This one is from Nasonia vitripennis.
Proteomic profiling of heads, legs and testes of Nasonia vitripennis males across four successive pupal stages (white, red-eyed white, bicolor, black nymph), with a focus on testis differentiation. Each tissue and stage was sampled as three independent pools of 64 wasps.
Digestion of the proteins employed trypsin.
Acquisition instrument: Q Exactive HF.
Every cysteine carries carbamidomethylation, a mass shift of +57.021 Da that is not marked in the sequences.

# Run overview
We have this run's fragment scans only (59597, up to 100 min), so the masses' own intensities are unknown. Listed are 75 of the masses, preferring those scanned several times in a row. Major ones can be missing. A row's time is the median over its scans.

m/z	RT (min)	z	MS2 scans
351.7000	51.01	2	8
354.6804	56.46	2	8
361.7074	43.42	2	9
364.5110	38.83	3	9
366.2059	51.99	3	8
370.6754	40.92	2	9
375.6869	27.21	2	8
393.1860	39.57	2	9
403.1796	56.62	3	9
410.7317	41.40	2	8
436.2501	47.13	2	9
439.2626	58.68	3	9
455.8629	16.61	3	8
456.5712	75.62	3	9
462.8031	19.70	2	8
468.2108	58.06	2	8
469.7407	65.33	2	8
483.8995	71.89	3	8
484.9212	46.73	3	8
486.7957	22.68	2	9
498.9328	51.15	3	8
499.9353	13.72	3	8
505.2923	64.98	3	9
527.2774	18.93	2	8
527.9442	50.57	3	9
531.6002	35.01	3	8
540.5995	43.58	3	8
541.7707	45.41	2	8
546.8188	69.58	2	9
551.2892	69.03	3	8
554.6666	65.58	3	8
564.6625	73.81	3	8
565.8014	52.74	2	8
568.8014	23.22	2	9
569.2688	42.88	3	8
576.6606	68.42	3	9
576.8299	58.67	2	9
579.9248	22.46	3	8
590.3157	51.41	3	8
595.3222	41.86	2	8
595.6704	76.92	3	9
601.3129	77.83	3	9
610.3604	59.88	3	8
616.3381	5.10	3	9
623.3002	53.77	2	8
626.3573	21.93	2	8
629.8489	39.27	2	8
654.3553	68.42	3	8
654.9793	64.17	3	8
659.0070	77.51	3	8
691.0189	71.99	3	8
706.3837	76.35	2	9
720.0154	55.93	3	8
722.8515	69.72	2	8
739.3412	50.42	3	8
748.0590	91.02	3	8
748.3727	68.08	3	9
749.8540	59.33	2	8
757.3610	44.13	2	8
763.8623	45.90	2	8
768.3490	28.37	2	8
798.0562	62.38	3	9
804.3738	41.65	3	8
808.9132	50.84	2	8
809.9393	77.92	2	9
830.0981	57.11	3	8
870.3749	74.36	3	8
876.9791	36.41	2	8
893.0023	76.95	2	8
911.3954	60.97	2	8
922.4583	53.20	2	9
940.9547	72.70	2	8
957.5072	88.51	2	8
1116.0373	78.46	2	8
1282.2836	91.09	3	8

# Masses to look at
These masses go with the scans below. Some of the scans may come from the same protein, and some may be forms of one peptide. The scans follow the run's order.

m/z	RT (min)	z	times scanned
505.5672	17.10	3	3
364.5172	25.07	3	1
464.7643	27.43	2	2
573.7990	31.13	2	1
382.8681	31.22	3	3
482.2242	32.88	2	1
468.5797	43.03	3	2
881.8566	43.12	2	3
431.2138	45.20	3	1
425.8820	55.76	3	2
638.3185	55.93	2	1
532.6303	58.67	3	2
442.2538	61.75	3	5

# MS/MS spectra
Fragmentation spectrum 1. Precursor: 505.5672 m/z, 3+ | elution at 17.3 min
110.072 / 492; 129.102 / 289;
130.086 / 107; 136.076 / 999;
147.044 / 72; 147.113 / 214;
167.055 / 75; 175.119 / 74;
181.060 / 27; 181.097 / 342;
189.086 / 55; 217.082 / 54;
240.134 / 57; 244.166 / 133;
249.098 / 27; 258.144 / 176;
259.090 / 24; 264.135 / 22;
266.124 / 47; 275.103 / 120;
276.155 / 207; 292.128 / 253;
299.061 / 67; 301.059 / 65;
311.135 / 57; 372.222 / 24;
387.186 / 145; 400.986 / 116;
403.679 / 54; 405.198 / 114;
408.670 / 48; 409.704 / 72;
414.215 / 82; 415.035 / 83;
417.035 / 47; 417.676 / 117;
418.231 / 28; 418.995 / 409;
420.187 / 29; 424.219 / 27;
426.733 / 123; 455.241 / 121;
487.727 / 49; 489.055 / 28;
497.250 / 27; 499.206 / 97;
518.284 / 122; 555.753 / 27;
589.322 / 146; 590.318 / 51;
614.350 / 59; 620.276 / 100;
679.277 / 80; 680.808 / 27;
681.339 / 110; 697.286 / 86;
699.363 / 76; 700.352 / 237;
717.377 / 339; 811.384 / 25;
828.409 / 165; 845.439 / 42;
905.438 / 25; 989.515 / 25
Annotated peaks: 110.072 [imm. H]; 129.102 [y1-H2O]; 130.086 [y1-NH3]; 136.076 [imm. Y]; 147.113 [y1]; 249.098 [b2-NH3]; 258.144 [y2-H2O]; 259.090 [EE internal]; 266.124 [b2]; 276.155 [y2]; 387.186 [y3-H2O]; 405.198 [y3]; 408.670 [b8-H2O 2+]; 409.704 [y6 2+]; 414.215 [HYI internal]; 417.676 [b8 2+]; 499.206 [b9 2+]; 518.284 [y4]; 555.753 [b10 2+]; 620.276 [b11 2+]; 679.277 [b7-H2O]; 680.808 [y12-NH3 2+]; 681.339 [y5]; 697.286 [b7]; 905.438 [y7]
Putative IDs: {"HQDSAASHYIEEK": "very strong"}
Protein: Ferritin (100122197, A0A7M7R1Q0)

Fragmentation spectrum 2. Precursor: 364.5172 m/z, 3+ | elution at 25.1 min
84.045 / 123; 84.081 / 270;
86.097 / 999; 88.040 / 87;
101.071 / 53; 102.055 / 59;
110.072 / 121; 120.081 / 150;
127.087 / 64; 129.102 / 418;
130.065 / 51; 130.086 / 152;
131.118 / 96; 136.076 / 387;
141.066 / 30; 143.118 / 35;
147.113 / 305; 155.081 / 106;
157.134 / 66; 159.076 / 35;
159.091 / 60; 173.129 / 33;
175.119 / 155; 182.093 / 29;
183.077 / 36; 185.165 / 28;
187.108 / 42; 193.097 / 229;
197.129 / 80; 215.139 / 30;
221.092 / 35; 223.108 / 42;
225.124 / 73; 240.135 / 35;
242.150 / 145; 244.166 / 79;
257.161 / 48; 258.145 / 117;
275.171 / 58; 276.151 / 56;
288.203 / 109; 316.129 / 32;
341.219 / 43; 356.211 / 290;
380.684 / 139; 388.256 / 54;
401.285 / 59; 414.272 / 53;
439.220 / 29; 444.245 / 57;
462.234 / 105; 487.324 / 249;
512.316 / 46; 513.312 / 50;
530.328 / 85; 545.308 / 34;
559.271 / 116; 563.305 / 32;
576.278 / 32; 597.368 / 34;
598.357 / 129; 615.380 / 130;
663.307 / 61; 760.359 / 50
Annotated peaks: 84.045 [imm. E-H2O]; 84.081 [imm. K-NH3]; 86.097 [imm. L/I]; 88.040 [imm. D]; 102.055 [imm. E]; 129.102 [y1-H2O]; 130.086 [y1-NH3]; 147.113 [y1]; 159.091 [imm. W]; 223.108 [y3-NH3 2+]; 258.145 [y2-H2O]; 276.151 [y2]; 444.245 [b4]; 462.234 [y3]; 559.271 [b5]
Putative IDs: {"KLSDDAWEK": "very strong"}
Protein: Ferritin (100122197, A0A7M7R1Q0)

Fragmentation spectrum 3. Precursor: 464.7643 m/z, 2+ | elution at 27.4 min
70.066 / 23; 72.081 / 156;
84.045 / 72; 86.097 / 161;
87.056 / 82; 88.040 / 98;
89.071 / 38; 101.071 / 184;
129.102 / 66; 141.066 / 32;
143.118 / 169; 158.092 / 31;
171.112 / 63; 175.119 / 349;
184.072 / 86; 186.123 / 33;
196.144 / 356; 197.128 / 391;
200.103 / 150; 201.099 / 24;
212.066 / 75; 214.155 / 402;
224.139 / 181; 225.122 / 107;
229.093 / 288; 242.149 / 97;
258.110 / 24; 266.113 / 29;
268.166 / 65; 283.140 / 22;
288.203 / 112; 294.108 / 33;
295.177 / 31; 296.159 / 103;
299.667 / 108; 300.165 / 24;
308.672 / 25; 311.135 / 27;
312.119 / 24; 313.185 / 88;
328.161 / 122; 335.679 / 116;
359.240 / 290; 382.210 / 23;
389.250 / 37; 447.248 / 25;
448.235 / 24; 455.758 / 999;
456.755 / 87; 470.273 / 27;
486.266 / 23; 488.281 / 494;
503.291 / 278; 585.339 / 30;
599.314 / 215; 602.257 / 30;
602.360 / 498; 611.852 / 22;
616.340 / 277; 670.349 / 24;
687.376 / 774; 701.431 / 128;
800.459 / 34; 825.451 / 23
Annotated peaks: 84.045 [imm. E-H2O]; 86.097 [imm. L/I]; 101.071 [a1]; 158.092 [y1-NH3]; 175.119 [y1]; 200.103 [AQ internal]; 214.155 [a2]; 224.139 [b2-H2O]; 225.122 [b2-NH3]; 242.149 [b2]; 258.110 [QE internal]; 288.203 [y2]; 295.177 [b3-H2O]; 296.159 [b3-NH3]; 299.667 [y5-H2O 2+]; 308.672 [y5 2+]; 313.185 [b3]; 335.679 [y6-NH3 2+]; 359.240 [y3]; 455.758 [prec-H2O 2+]; 470.273 [y4-H2O]; 488.281 [y4]; 599.314 [y5-NH3]; 616.340 [y5]; 670.349 [y6-NH3]; 687.376 [y6]; 800.459 [y7]
Putative IDs: {"QLAQEALR": "very strong"}
Protein: Ferritin (100122197, A0A7M7R1Q0)

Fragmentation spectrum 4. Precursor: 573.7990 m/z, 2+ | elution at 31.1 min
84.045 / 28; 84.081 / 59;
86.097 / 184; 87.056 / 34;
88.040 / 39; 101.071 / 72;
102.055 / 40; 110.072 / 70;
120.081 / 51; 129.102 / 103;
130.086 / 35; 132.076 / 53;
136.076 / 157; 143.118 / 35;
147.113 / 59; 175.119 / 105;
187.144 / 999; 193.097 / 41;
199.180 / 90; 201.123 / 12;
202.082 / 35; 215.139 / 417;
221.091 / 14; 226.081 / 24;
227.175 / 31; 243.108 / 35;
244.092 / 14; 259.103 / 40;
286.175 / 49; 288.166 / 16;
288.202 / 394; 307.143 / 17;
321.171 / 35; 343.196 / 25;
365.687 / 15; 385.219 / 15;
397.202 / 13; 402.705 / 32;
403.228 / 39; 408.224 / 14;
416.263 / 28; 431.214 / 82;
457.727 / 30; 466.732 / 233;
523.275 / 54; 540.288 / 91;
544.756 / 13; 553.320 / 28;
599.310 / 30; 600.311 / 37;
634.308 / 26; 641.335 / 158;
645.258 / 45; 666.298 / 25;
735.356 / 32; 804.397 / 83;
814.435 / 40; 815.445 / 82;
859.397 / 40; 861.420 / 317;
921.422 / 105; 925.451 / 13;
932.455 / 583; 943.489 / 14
Annotated peaks: 86.097 [imm. L/I]; 88.040 [imm. D]; 110.072 [imm. H]; 136.076 [imm. Y]; 175.119 [y1]; 187.144 [a2]; 193.097 [GY-CO internal]; 215.139 [b2]; 221.091 [GY internal]; 286.175 [b3]; 288.202 [y2]; 321.171 [y5 2+]; 343.196 [b4]; 385.219 [y3-H2O]; 402.705 [y6 2+]; 403.228 [y3]; 431.214 [y7 2+]; 457.727 [y8-H2O 2+]; 466.732 [y8 2+]; 523.275 [y9 2+]; 540.288 [y4]; 641.335 [y5]; 804.397 [y6]; 859.397 [b8]; 861.420 [y7]; 932.455 [y8]
Putative IDs: {"TLAGYTHDLR": "very strong"}
Protein: Ferritin (100122197, A0A7M7R1Q0)

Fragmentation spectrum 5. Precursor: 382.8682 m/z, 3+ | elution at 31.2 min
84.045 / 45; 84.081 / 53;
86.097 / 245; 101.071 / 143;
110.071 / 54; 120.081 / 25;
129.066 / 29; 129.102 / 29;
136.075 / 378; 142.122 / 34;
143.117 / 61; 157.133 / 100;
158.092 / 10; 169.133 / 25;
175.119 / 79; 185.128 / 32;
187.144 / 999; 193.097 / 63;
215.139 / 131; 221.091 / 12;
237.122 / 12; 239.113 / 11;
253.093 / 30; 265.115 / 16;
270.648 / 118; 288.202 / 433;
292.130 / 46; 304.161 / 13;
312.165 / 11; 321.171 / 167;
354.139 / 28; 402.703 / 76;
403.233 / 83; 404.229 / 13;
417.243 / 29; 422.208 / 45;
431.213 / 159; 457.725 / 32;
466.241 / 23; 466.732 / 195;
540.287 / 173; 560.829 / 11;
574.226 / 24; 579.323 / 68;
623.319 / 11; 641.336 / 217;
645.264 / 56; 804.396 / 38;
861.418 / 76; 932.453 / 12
Same neutral mass as scan 4, at another charge and at about the same time. The peaks in common include scan 4's y5, y5 2+, y6, y6 2+, y7, y7 2+, y8 and y8 2+.
Annotated peaks: 86.097 [imm. L/I]; 101.071 [AG-CO internal]; 110.071 [imm. H]; 129.066 [AG internal]; 136.075 [imm. Y]; 157.133 [LA-CO internal]; 158.092 [y1-NH3]; 175.119 [y1]; 185.128 [LA internal]; 187.144 [a2]; 193.097 [GY-CO internal]; 215.139 [b2]; 221.091 [GY internal]; 237.122 [YT-CO internal]; 239.113 [TH internal]; 253.093 [HD internal]; 265.115 [YT internal]; 270.648 [y4 2+]; 288.202 [y2]; 292.130 [AGY internal]; 312.165 [y5-H2O 2+]; 321.171 [y5 2+]; 354.139 [THD internal]; 402.703 [y6 2+]; 403.233 [y3]; 422.208 [y7-H2O 2+]; 431.213 [y7 2+]; 457.725 [y8-H2O 2+]; 466.732 [y8 2+]; 540.287 [y4]; 623.319 [y5-H2O]; 641.336 [y5]; 804.396 [y6]; 861.418 [y7]; 932.453 [y8]
Putative IDs: {"TLAGYTHDLR": "very strong"}
Protein: Ferritin (100122197, A0A7M7R1Q0)

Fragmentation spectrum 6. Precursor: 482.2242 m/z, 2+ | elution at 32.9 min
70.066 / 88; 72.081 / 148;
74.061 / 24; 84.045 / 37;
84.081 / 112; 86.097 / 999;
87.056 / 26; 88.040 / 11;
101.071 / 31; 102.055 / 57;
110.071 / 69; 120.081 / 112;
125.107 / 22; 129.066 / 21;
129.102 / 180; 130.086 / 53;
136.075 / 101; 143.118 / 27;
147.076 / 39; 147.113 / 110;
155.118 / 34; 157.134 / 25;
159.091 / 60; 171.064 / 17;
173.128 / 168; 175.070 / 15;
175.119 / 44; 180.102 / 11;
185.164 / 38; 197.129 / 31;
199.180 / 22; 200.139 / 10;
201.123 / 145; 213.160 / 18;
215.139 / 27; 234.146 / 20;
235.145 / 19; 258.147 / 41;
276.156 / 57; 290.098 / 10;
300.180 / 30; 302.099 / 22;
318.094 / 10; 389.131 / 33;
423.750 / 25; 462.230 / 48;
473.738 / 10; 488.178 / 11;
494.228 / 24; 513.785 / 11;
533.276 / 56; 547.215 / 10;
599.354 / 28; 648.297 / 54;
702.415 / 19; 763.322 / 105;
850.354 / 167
Against scan 2, this peptide measures about 128.10 Da lighter. The peaks in common include scan 2's y1, y2 and y3.
Annotated peaks: 84.045 [imm. E-H2O]; 84.081 [imm. K-NH3]; 86.097 [imm. L/I]; 88.040 [imm. D]; 102.055 [imm. E]; 129.102 [y1-H2O]; 130.086 [y1-NH3]; 147.113 [y1]; 159.091 [imm. W]; 173.128 [a2]; 201.123 [b2]; 258.147 [y2-H2O]; 276.156 [y2]; 302.099 [DDA internal]; 318.094 [SDD internal]; 389.131 [SDDA internal]; 462.230 [y3]; 488.178 [DDAW internal]; 533.276 [y4]; 648.297 [y5]; 763.322 [y6]; 850.354 [y7]
Putative IDs: {"LSDDAWEK": "very strong"}
Protein: Ferritin (100122197, A0A7M7R1Q0)

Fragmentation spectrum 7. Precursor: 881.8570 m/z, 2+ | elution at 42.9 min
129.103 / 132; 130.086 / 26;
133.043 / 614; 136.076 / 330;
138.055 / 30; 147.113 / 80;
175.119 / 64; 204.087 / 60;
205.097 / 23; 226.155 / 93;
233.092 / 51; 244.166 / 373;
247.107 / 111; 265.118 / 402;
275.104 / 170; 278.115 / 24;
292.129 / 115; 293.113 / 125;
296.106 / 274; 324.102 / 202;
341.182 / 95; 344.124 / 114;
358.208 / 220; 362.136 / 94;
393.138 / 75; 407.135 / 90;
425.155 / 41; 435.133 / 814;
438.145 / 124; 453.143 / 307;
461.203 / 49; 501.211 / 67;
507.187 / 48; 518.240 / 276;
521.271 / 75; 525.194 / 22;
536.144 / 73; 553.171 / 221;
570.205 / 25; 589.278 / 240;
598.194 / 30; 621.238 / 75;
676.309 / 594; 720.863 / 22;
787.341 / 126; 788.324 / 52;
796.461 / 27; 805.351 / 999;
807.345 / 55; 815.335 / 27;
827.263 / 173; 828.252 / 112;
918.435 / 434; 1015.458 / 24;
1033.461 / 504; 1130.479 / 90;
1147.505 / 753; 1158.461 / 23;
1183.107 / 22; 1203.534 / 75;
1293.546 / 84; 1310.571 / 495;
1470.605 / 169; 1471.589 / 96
Annotated peaks: 129.103 [y1-H2O]; 130.086 [y1-NH3]; 133.043 [imm. C(cam)]; 136.076 [imm. Y]; 147.113 [y1]; 226.155 [y2-H2O]; 244.166 [y2]; 265.118 [a2]; 275.104 [b2-H2O]; 278.115 [YN internal]; 293.113 [b2]; 296.106 [YC-CO internal]; 324.102 [YC internal]; 341.182 [y3-NH3]; 358.208 [y3]; 393.138 [YND internal]; 435.133 [b3-H2O]; 438.145 [CYN internal]; 453.143 [b3]; 501.211 [y4-NH3]; 518.240 [y4]; 553.171 [CYND internal]; 589.278 [y5]; 598.194 [b4-H2O]; 676.309 [y6]; 787.341 [y7-H2O]; 788.324 [y7-NH3]; 805.351 [y7]; 827.263 [b6-H2O]; 828.252 [b6-NH3]; 918.435 [y8]; 1015.458 [y9-H2O]; 1033.461 [y9]; 1130.479 [y10-NH3]; 1147.505 [y10]; 1293.546 [y11-NH3]; 1310.571 [y11]; 1470.605 [y12]
Putative IDs: {"EYCYNDIESACNPK": "very strong"}
Protein: Ferritin (100122197, A0A7M7R1Q0)

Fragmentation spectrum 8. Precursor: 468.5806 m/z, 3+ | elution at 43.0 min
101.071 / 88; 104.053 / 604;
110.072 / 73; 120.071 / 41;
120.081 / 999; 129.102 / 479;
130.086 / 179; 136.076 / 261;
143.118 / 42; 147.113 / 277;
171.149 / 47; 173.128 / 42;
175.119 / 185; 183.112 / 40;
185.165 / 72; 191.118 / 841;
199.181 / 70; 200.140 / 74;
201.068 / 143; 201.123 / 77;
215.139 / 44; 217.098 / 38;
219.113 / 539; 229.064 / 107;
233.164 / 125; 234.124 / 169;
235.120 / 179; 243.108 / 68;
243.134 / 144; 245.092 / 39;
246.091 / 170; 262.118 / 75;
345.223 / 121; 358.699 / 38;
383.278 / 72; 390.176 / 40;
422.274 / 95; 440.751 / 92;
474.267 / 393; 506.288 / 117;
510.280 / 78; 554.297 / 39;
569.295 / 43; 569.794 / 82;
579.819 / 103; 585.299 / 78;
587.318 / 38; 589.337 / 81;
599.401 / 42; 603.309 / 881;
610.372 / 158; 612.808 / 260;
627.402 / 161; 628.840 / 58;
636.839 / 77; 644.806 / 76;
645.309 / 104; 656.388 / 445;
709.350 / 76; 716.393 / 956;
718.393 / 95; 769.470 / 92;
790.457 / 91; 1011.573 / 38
Annotated peaks: 101.071 [imm. Q]; 104.053 [imm. M]; 110.072 [imm. H]; 120.081 [imm. F]; 129.102 [y1-H2O]; 130.086 [y1-NH3]; 147.113 [y1]; 229.064 [b2-NH3]; 246.091 [b2]; 390.176 [FNQ internal]; 422.274 [y3]; 440.751 [y7-NH3 2+]; 506.288 [y8 2+]; 510.280 [PHFK internal]; 579.819 [y9 2+]; 636.839 [y10 2+]; 656.388 [y5]; 769.470 [y6]; 1011.573 [y8]
Putative IDs: {"MNFNQLPHFKK": "very strong"}
Protein: Ferritin (100122197, A0A7M7R1Q0)
Another precursor seems to contribute: AFIEEAVR, 2+, precursor 467.75. Ions: 175.119 [y1]; 219.113 [b2]; 345.223 [y3]; 474.267 [y4]; 603.309 [y5]; 716.393 [y6]

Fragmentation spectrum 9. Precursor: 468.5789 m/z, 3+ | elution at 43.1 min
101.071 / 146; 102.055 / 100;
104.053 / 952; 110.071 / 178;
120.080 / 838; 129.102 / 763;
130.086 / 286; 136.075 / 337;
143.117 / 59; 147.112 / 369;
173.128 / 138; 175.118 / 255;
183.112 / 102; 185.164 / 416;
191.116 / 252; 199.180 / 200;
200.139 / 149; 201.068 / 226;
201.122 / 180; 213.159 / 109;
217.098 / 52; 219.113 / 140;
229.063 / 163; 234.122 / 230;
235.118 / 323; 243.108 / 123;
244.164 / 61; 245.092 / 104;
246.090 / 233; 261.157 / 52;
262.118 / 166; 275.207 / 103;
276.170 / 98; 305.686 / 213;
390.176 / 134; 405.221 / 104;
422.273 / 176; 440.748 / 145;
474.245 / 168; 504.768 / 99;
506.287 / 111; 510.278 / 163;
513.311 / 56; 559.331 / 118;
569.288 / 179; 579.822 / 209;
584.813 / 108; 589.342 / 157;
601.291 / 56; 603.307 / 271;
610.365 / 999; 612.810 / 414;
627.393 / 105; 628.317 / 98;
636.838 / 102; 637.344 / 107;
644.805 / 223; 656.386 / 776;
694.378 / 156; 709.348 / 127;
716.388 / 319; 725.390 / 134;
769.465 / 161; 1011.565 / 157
Same precursor as scan 8 and at about the same time. Recurring here: scan 8's y1, y3, y5, y6, y8, y8 2+, y9 2+ and y10 2+.
Annotated peaks: 101.071 [imm. Q]; 104.053 [imm. M]; 110.071 [imm. H]; 120.080 [imm. F]; 129.102 [y1-H2O]; 130.086 [y1-NH3]; 147.112 [y1]; 229.063 [b2-NH3]; 246.090 [b2]; 275.207 [y2]; 390.176 [FNQ internal]; 422.273 [y3]; 440.748 [y7-NH3 2+]; 506.287 [y8 2+]; 510.278 [PHFK internal]; 559.331 [y4]; 579.822 [y9 2+]; 636.838 [y10 2+]; 637.344 [y10 2+ M+1]; 656.386 [y5]; 769.465 [y6]; 1011.565 [y8]
Putative IDs: {"MNFNQLPHFKK": "very strong"}
Protein: Ferritin (100122197, A0A7M7R1Q0)

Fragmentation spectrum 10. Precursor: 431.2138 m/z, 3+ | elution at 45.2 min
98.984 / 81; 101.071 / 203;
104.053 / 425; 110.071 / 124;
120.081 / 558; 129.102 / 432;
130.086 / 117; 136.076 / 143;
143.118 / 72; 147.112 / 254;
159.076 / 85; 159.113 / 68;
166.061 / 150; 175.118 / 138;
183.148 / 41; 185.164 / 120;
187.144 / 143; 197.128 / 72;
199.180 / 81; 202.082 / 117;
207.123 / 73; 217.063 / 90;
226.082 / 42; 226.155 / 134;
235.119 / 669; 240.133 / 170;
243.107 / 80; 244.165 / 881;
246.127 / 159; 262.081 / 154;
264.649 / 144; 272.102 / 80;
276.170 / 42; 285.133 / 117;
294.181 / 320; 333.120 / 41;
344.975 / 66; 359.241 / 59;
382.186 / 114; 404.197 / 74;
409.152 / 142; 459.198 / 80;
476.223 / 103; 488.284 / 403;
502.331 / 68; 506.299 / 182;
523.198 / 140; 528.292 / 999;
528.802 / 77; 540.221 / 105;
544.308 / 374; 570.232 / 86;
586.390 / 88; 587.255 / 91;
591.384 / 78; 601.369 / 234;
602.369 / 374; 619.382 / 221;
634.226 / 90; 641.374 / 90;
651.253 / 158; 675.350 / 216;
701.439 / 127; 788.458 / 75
Annotated peaks: 101.071 [imm. Q]; 104.053 [imm. M]; 110.071 [imm. H]; 120.081 [imm. F]; 129.102 [y1-H2O]; 130.086 [y1-NH3]; 147.112 [y1]; 262.081 [b2]; 264.649 [y4 2+]; 276.170 [y2-H2O]; 294.181 [y2]; 382.186 [PHF internal]; 409.152 [b3]; 459.198 [b4-CH4SO]; 523.198 [b4]; 528.292 [y4]; 587.255 [b5-CH4SO]; 634.226 [b5-NH3]; 641.374 [y5]; 651.253 [b5]
Putative IDs: {"M(ox)NFNQLPHFK": "very strong"}
Protein: Ferritin (100122197, A0A7M7R1Q0)
Another precursor seems to contribute: KLYTLMSNVPK, 3+, precursor 431.91. Ions: 244.165 [y2]; 506.299 [b4]; 544.308 [y5]; 619.382 [b5]; 675.350 [y6]

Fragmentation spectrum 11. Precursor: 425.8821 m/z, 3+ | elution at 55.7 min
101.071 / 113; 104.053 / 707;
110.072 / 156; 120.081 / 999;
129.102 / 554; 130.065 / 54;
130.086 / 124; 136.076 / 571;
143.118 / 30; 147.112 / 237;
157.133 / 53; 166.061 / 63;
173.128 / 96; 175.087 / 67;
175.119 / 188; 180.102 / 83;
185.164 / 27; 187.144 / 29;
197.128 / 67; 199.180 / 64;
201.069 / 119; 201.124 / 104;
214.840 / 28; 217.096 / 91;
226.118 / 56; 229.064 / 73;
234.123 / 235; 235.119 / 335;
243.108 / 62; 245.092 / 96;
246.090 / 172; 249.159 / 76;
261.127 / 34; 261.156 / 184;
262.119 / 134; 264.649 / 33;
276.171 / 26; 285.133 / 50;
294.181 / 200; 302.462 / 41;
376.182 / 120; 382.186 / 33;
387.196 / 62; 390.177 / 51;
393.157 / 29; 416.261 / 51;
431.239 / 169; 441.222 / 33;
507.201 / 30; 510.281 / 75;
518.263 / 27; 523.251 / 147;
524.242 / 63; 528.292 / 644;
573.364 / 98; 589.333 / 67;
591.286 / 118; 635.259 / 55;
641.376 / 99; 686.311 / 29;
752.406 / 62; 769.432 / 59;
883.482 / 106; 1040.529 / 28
Relative to scan 10, the neutral mass is about 16.00 Da lighter. The peaks in common include scan 10's y1, y2, y4, y4 2+ and y5. Shifted by that mass: that scan's b2 to 246.090, b3 to 393.157, b4 to 507.201, b5 to 635.259.
Annotated peaks: 101.071 [imm. Q]; 104.053 [imm. M]; 110.072 [imm. H]; 120.081 [imm. F]; 129.102 [y1-H2O]; 130.086 [y1-NH3]; 147.112 [y1]; 229.064 [b2-NH3]; 234.123 [NF-CO internal]; 235.119 [PH internal]; 243.108 [NQ internal]; 246.090 [b2]; 262.119 [NF internal]; 264.649 [y4 2+]; 276.171 [y2-H2O]; 285.133 [HF internal]; 294.181 [y2]; 382.186 [PHF internal]; 390.177 [FNQ internal]; 393.157 [b3]; 431.239 [y3]; 507.201 [b4]; 510.281 [y4-H2O]; 528.292 [y4]; 635.259 [b5]; 641.376 [y5]; 752.406 [y6-NH3]; 769.432 [y6]; 883.482 [y7]
Putative IDs: {"MNFNQLPHFK": "very strong"}
Protein: Ferritin (100122197, A0A7M7R1Q0)

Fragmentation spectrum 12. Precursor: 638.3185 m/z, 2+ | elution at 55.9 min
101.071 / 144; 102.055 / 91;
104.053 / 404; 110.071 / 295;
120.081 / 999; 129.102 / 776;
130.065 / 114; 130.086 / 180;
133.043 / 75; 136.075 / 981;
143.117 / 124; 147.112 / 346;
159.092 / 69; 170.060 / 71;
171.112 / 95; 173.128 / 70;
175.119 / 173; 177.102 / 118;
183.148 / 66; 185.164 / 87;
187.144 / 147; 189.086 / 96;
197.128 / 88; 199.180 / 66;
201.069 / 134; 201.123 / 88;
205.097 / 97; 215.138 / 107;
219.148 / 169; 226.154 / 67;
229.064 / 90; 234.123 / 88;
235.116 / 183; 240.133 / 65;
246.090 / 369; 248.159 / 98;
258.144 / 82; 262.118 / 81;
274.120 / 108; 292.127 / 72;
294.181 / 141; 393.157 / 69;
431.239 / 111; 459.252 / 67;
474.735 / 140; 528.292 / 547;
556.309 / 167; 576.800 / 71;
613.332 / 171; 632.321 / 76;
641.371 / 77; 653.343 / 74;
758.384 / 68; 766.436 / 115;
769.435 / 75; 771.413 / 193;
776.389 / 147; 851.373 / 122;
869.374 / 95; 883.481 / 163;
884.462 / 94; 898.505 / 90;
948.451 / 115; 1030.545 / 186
The same neutral mass as scan 11, at another charge and at about the same time. Recurring here: that scan's b3, y1, y2, y3, y4, y5, y6 and y7.
Annotated peaks: 101.071 [imm. Q]; 104.053 [imm. M]; 110.071 [imm. H]; 120.081 [imm. F]; 129.102 [y1-H2O]; 130.086 [y1-NH3]; 147.112 [y1]; 229.064 [b2-NH3]; 246.090 [b2]; 294.181 [y2]; 393.157 [b3]; 431.239 [y3]; 528.292 [y4]; 641.371 [y5]; 769.435 [y6]; 883.481 [y7]; 1030.545 [y8]
Putative IDs: {"MNFNQLPHFK": "very strong"}
Protein: Ferritin (100122197, A0A7M7R1Q0)
Another precursor seems to contribute: VGITPPKGCLLYGPPGTGK, 3+, precursor 638.02. Ions: 459.252 [y5]; 556.309 [y6]; 613.332 [y7]; 776.389 [y8]

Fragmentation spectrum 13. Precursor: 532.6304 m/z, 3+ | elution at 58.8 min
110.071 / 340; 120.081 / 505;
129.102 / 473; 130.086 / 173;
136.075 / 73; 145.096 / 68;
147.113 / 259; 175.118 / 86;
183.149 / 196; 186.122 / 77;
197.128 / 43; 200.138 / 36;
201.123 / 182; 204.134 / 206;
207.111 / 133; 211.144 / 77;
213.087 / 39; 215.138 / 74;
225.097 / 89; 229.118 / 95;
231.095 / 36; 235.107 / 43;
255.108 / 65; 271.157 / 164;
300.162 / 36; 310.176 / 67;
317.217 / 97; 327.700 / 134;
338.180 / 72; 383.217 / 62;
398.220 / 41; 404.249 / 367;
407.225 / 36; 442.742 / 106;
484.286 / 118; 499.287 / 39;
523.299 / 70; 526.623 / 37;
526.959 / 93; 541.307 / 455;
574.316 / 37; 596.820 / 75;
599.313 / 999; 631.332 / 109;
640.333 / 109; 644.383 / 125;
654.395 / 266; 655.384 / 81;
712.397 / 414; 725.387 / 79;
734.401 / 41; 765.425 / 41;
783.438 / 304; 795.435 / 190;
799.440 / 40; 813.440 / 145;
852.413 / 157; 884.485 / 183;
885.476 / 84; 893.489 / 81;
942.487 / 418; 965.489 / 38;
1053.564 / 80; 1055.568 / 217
Annotated peaks: 110.071 [imm. H]; 129.102 [y1-H2O]; 130.086 [y1-NH3]; 147.113 [y1]; 186.122 [y2-H2O]; 197.128 [LT-H2O internal]; 201.123 [SL internal]; 204.134 [y2]; 213.087 [TE-H2O internal]; 215.138 [LT internal]; 225.097 [HS internal]; 229.118 [LD internal]; 231.095 [TE internal]; 255.108 [b2-NH3]; 271.157 [y5 2+]; 300.162 [b5 2+]; 317.217 [y3]; 327.700 [y6 2+]; 338.180 [LHS internal]; 383.217 [y7-H2O 2+]; 398.220 [b7-H2O 2+]; 404.249 [y4]; 407.225 [b7 2+]; 442.742 [y8 2+]; 484.286 [b4]; 499.287 [y9 2+]; 523.299 [y5-H2O]; 526.623 [prec-H2O 3+]; 526.959 [prec-NH3 3+]; 541.307 [y5]; 596.820 [b10 2+]; 599.313 [b5]; 631.332 [b11-H2O 2+]; 640.333 [b11 2+]; 654.395 [y6]; 712.397 [b6]; 725.387 [b13 2+]; 765.425 [y7-H2O]; 783.438 [y7]; 795.435 [b7-H2O]; 813.440 [b7]; 884.485 [y8]; 942.487 [b8]; 1055.568 [b9]
Putative IDs: {"DRVLDLTELHSLGK": "very strong"}
Protein: Ferritin (100122197, A0A7M7R1Q0)

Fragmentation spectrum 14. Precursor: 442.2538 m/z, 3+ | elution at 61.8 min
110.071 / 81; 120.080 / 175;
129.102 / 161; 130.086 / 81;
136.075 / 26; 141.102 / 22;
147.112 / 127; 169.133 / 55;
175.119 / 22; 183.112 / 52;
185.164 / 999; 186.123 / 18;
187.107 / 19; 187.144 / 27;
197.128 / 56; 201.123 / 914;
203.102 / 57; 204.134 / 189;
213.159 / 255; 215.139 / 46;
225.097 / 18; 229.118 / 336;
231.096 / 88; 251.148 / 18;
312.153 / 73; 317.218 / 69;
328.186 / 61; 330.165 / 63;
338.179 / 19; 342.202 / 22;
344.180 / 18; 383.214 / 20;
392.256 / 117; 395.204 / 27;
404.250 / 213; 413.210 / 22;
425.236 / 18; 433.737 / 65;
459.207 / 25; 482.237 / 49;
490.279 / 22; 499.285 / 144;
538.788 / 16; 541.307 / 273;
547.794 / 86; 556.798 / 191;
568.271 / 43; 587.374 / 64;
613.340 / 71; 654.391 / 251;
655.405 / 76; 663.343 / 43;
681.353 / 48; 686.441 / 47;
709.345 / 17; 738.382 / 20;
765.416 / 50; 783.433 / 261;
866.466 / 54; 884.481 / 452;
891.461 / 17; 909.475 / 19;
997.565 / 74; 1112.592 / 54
Relative to scan 13, the neutral mass is about 271.13 Da lighter. The peaks in common include that scan's y2, y3, y4, y5, y6, y7, y8 and y9 2+. Shifted by that mass: that scan's b4 to 213.159 (b2 here), b5 to 328.186 (b3 here).
Annotated peaks: 110.071 [imm. H]; 129.102 [y1-H2O]; 130.086 [y1-NH3]; 147.112 [y1]; 183.112 [SL-H2O internal]; 185.164 [a2]; 186.123 [y2-H2O]; 187.107 [y2-NH3]; 187.144 [LT-CO internal]; 197.128 [LT-H2O internal]; 201.123 [SL internal]; 203.102 [TE-CO internal]; 204.134 [y2]; 213.159 [b2]; 215.139 [LT internal]; 225.097 [HS internal]; 229.118 [LD internal]; 231.096 [TE internal]; 251.148 [LH internal]; 312.153 [DLT-H2O internal]; 317.218 [y3]; 328.186 [b3]; 330.165 [DLT internal]; 338.179 [LHS internal]; 342.202 [LDL internal]; 344.180 [LTE internal]; 383.214 [y7-H2O 2+]; 395.204 [HSLG internal]; 404.250 [y4]; 433.737 [y8-H2O 2+]; 459.207 [DLTE internal]; 490.279 [y9-H2O 2+]; 499.285 [y9 2+]; 541.307 [y5]; 547.794 [y10-H2O 2+]; 556.798 [y10 2+]; 613.340 [y11 2+]; 654.391 [y6]; 765.416 [y7-H2O]; 783.433 [y7]; 866.466 [y8-H2O]; 884.481 [y8]; 997.565 [y9]; 1112.592 [y10]
Putative IDs: {"VLDLTELHSLGK": "very strong"}
Protein: Ferritin (100122197, A0A7M7R1Q0)

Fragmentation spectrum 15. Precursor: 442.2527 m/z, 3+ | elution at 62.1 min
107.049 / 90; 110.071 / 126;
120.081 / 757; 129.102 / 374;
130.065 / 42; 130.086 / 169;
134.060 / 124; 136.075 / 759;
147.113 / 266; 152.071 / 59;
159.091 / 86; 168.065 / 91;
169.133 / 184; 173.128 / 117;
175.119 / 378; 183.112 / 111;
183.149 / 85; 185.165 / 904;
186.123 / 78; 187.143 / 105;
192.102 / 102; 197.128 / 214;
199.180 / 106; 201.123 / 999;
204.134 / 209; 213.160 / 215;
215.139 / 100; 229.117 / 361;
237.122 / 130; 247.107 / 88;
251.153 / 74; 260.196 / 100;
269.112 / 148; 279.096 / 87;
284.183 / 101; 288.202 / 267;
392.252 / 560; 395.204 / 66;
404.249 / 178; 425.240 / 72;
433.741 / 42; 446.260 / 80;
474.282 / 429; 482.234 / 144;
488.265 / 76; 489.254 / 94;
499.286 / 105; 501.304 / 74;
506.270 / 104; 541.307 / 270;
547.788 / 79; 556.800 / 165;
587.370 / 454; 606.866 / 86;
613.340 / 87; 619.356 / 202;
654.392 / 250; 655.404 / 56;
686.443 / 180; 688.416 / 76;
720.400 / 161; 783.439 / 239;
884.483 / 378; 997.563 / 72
The same precursor as scan 14 and at about the same time. Recurring here: scan 14's y5, y6, y7, y8, y9, y9 2+, y10 2+ and y11 2+.
Annotated peaks: 110.071 [imm. H]; 129.102 [y1-H2O]; 130.086 [y1-NH3]; 147.113 [y1]; 185.165 [a2]; 186.123 [y2-H2O]; 204.134 [y2]; 213.160 [b2]; 395.204 [HSLG internal]; 404.249 [y4]; 433.741 [y8-H2O 2+]; 499.286 [y9 2+]; 541.307 [y5]; 556.800 [y10 2+]; 613.340 [y11 2+]; 654.392 [y6]; 783.439 [y7]; 884.483 [y8]; 997.563 [y9]
Putative IDs: {"VLDLTELHSLGK": "very strong"}
Protein: Ferritin (100122197, A0A7M7R1Q0)

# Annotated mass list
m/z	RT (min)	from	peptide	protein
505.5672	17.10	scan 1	HQDSAASHYIEEK	Ferritin (A0A7M7R1Q0)
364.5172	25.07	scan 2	KLSDDAWEK	Ferritin (A0A7M7R1Q0)
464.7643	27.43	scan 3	QLAQEALR	Ferritin (A0A7M7R1Q0)
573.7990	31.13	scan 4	TLAGYTHDLR	Ferritin (A0A7M7R1Q0)
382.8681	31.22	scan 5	TLAGYTHDLR	Ferritin (A0A7M7R1Q0)
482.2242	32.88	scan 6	LSDDAWEK	Ferritin (A0A7M7R1Q0)
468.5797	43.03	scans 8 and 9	MNFNQLPHFKK	Ferritin (A0A7M7R1Q0)
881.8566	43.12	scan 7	EYCYNDIESACNPK	Ferritin (A0A7M7R1Q0)
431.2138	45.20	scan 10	M(ox)NFNQLPHFK	Ferritin (A0A7M7R1Q0)
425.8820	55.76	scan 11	MNFNQLPHFK	Ferritin (A0A7M7R1Q0)
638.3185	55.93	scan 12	MNFNQLPHFK	Ferritin (A0A7M7R1Q0)
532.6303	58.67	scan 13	DRVLDLTELHSLGK	Ferritin (A0A7M7R1Q0)
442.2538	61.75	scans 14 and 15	VLDLTELHSLGK	Ferritin (A0A7M7R1Q0)

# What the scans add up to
- Scans 1, 2, 3, 4, 5, 6, 7, 8, 9, 10, 11, 12, 13, 14 and 15: 10 peptides of Ferritin (100122197, A0A7M7R1Q0). These scans cover residues 17-30, 95-103, 118-128, 132-145, 152-159, 167-179 and 190-199 of its 221 residues.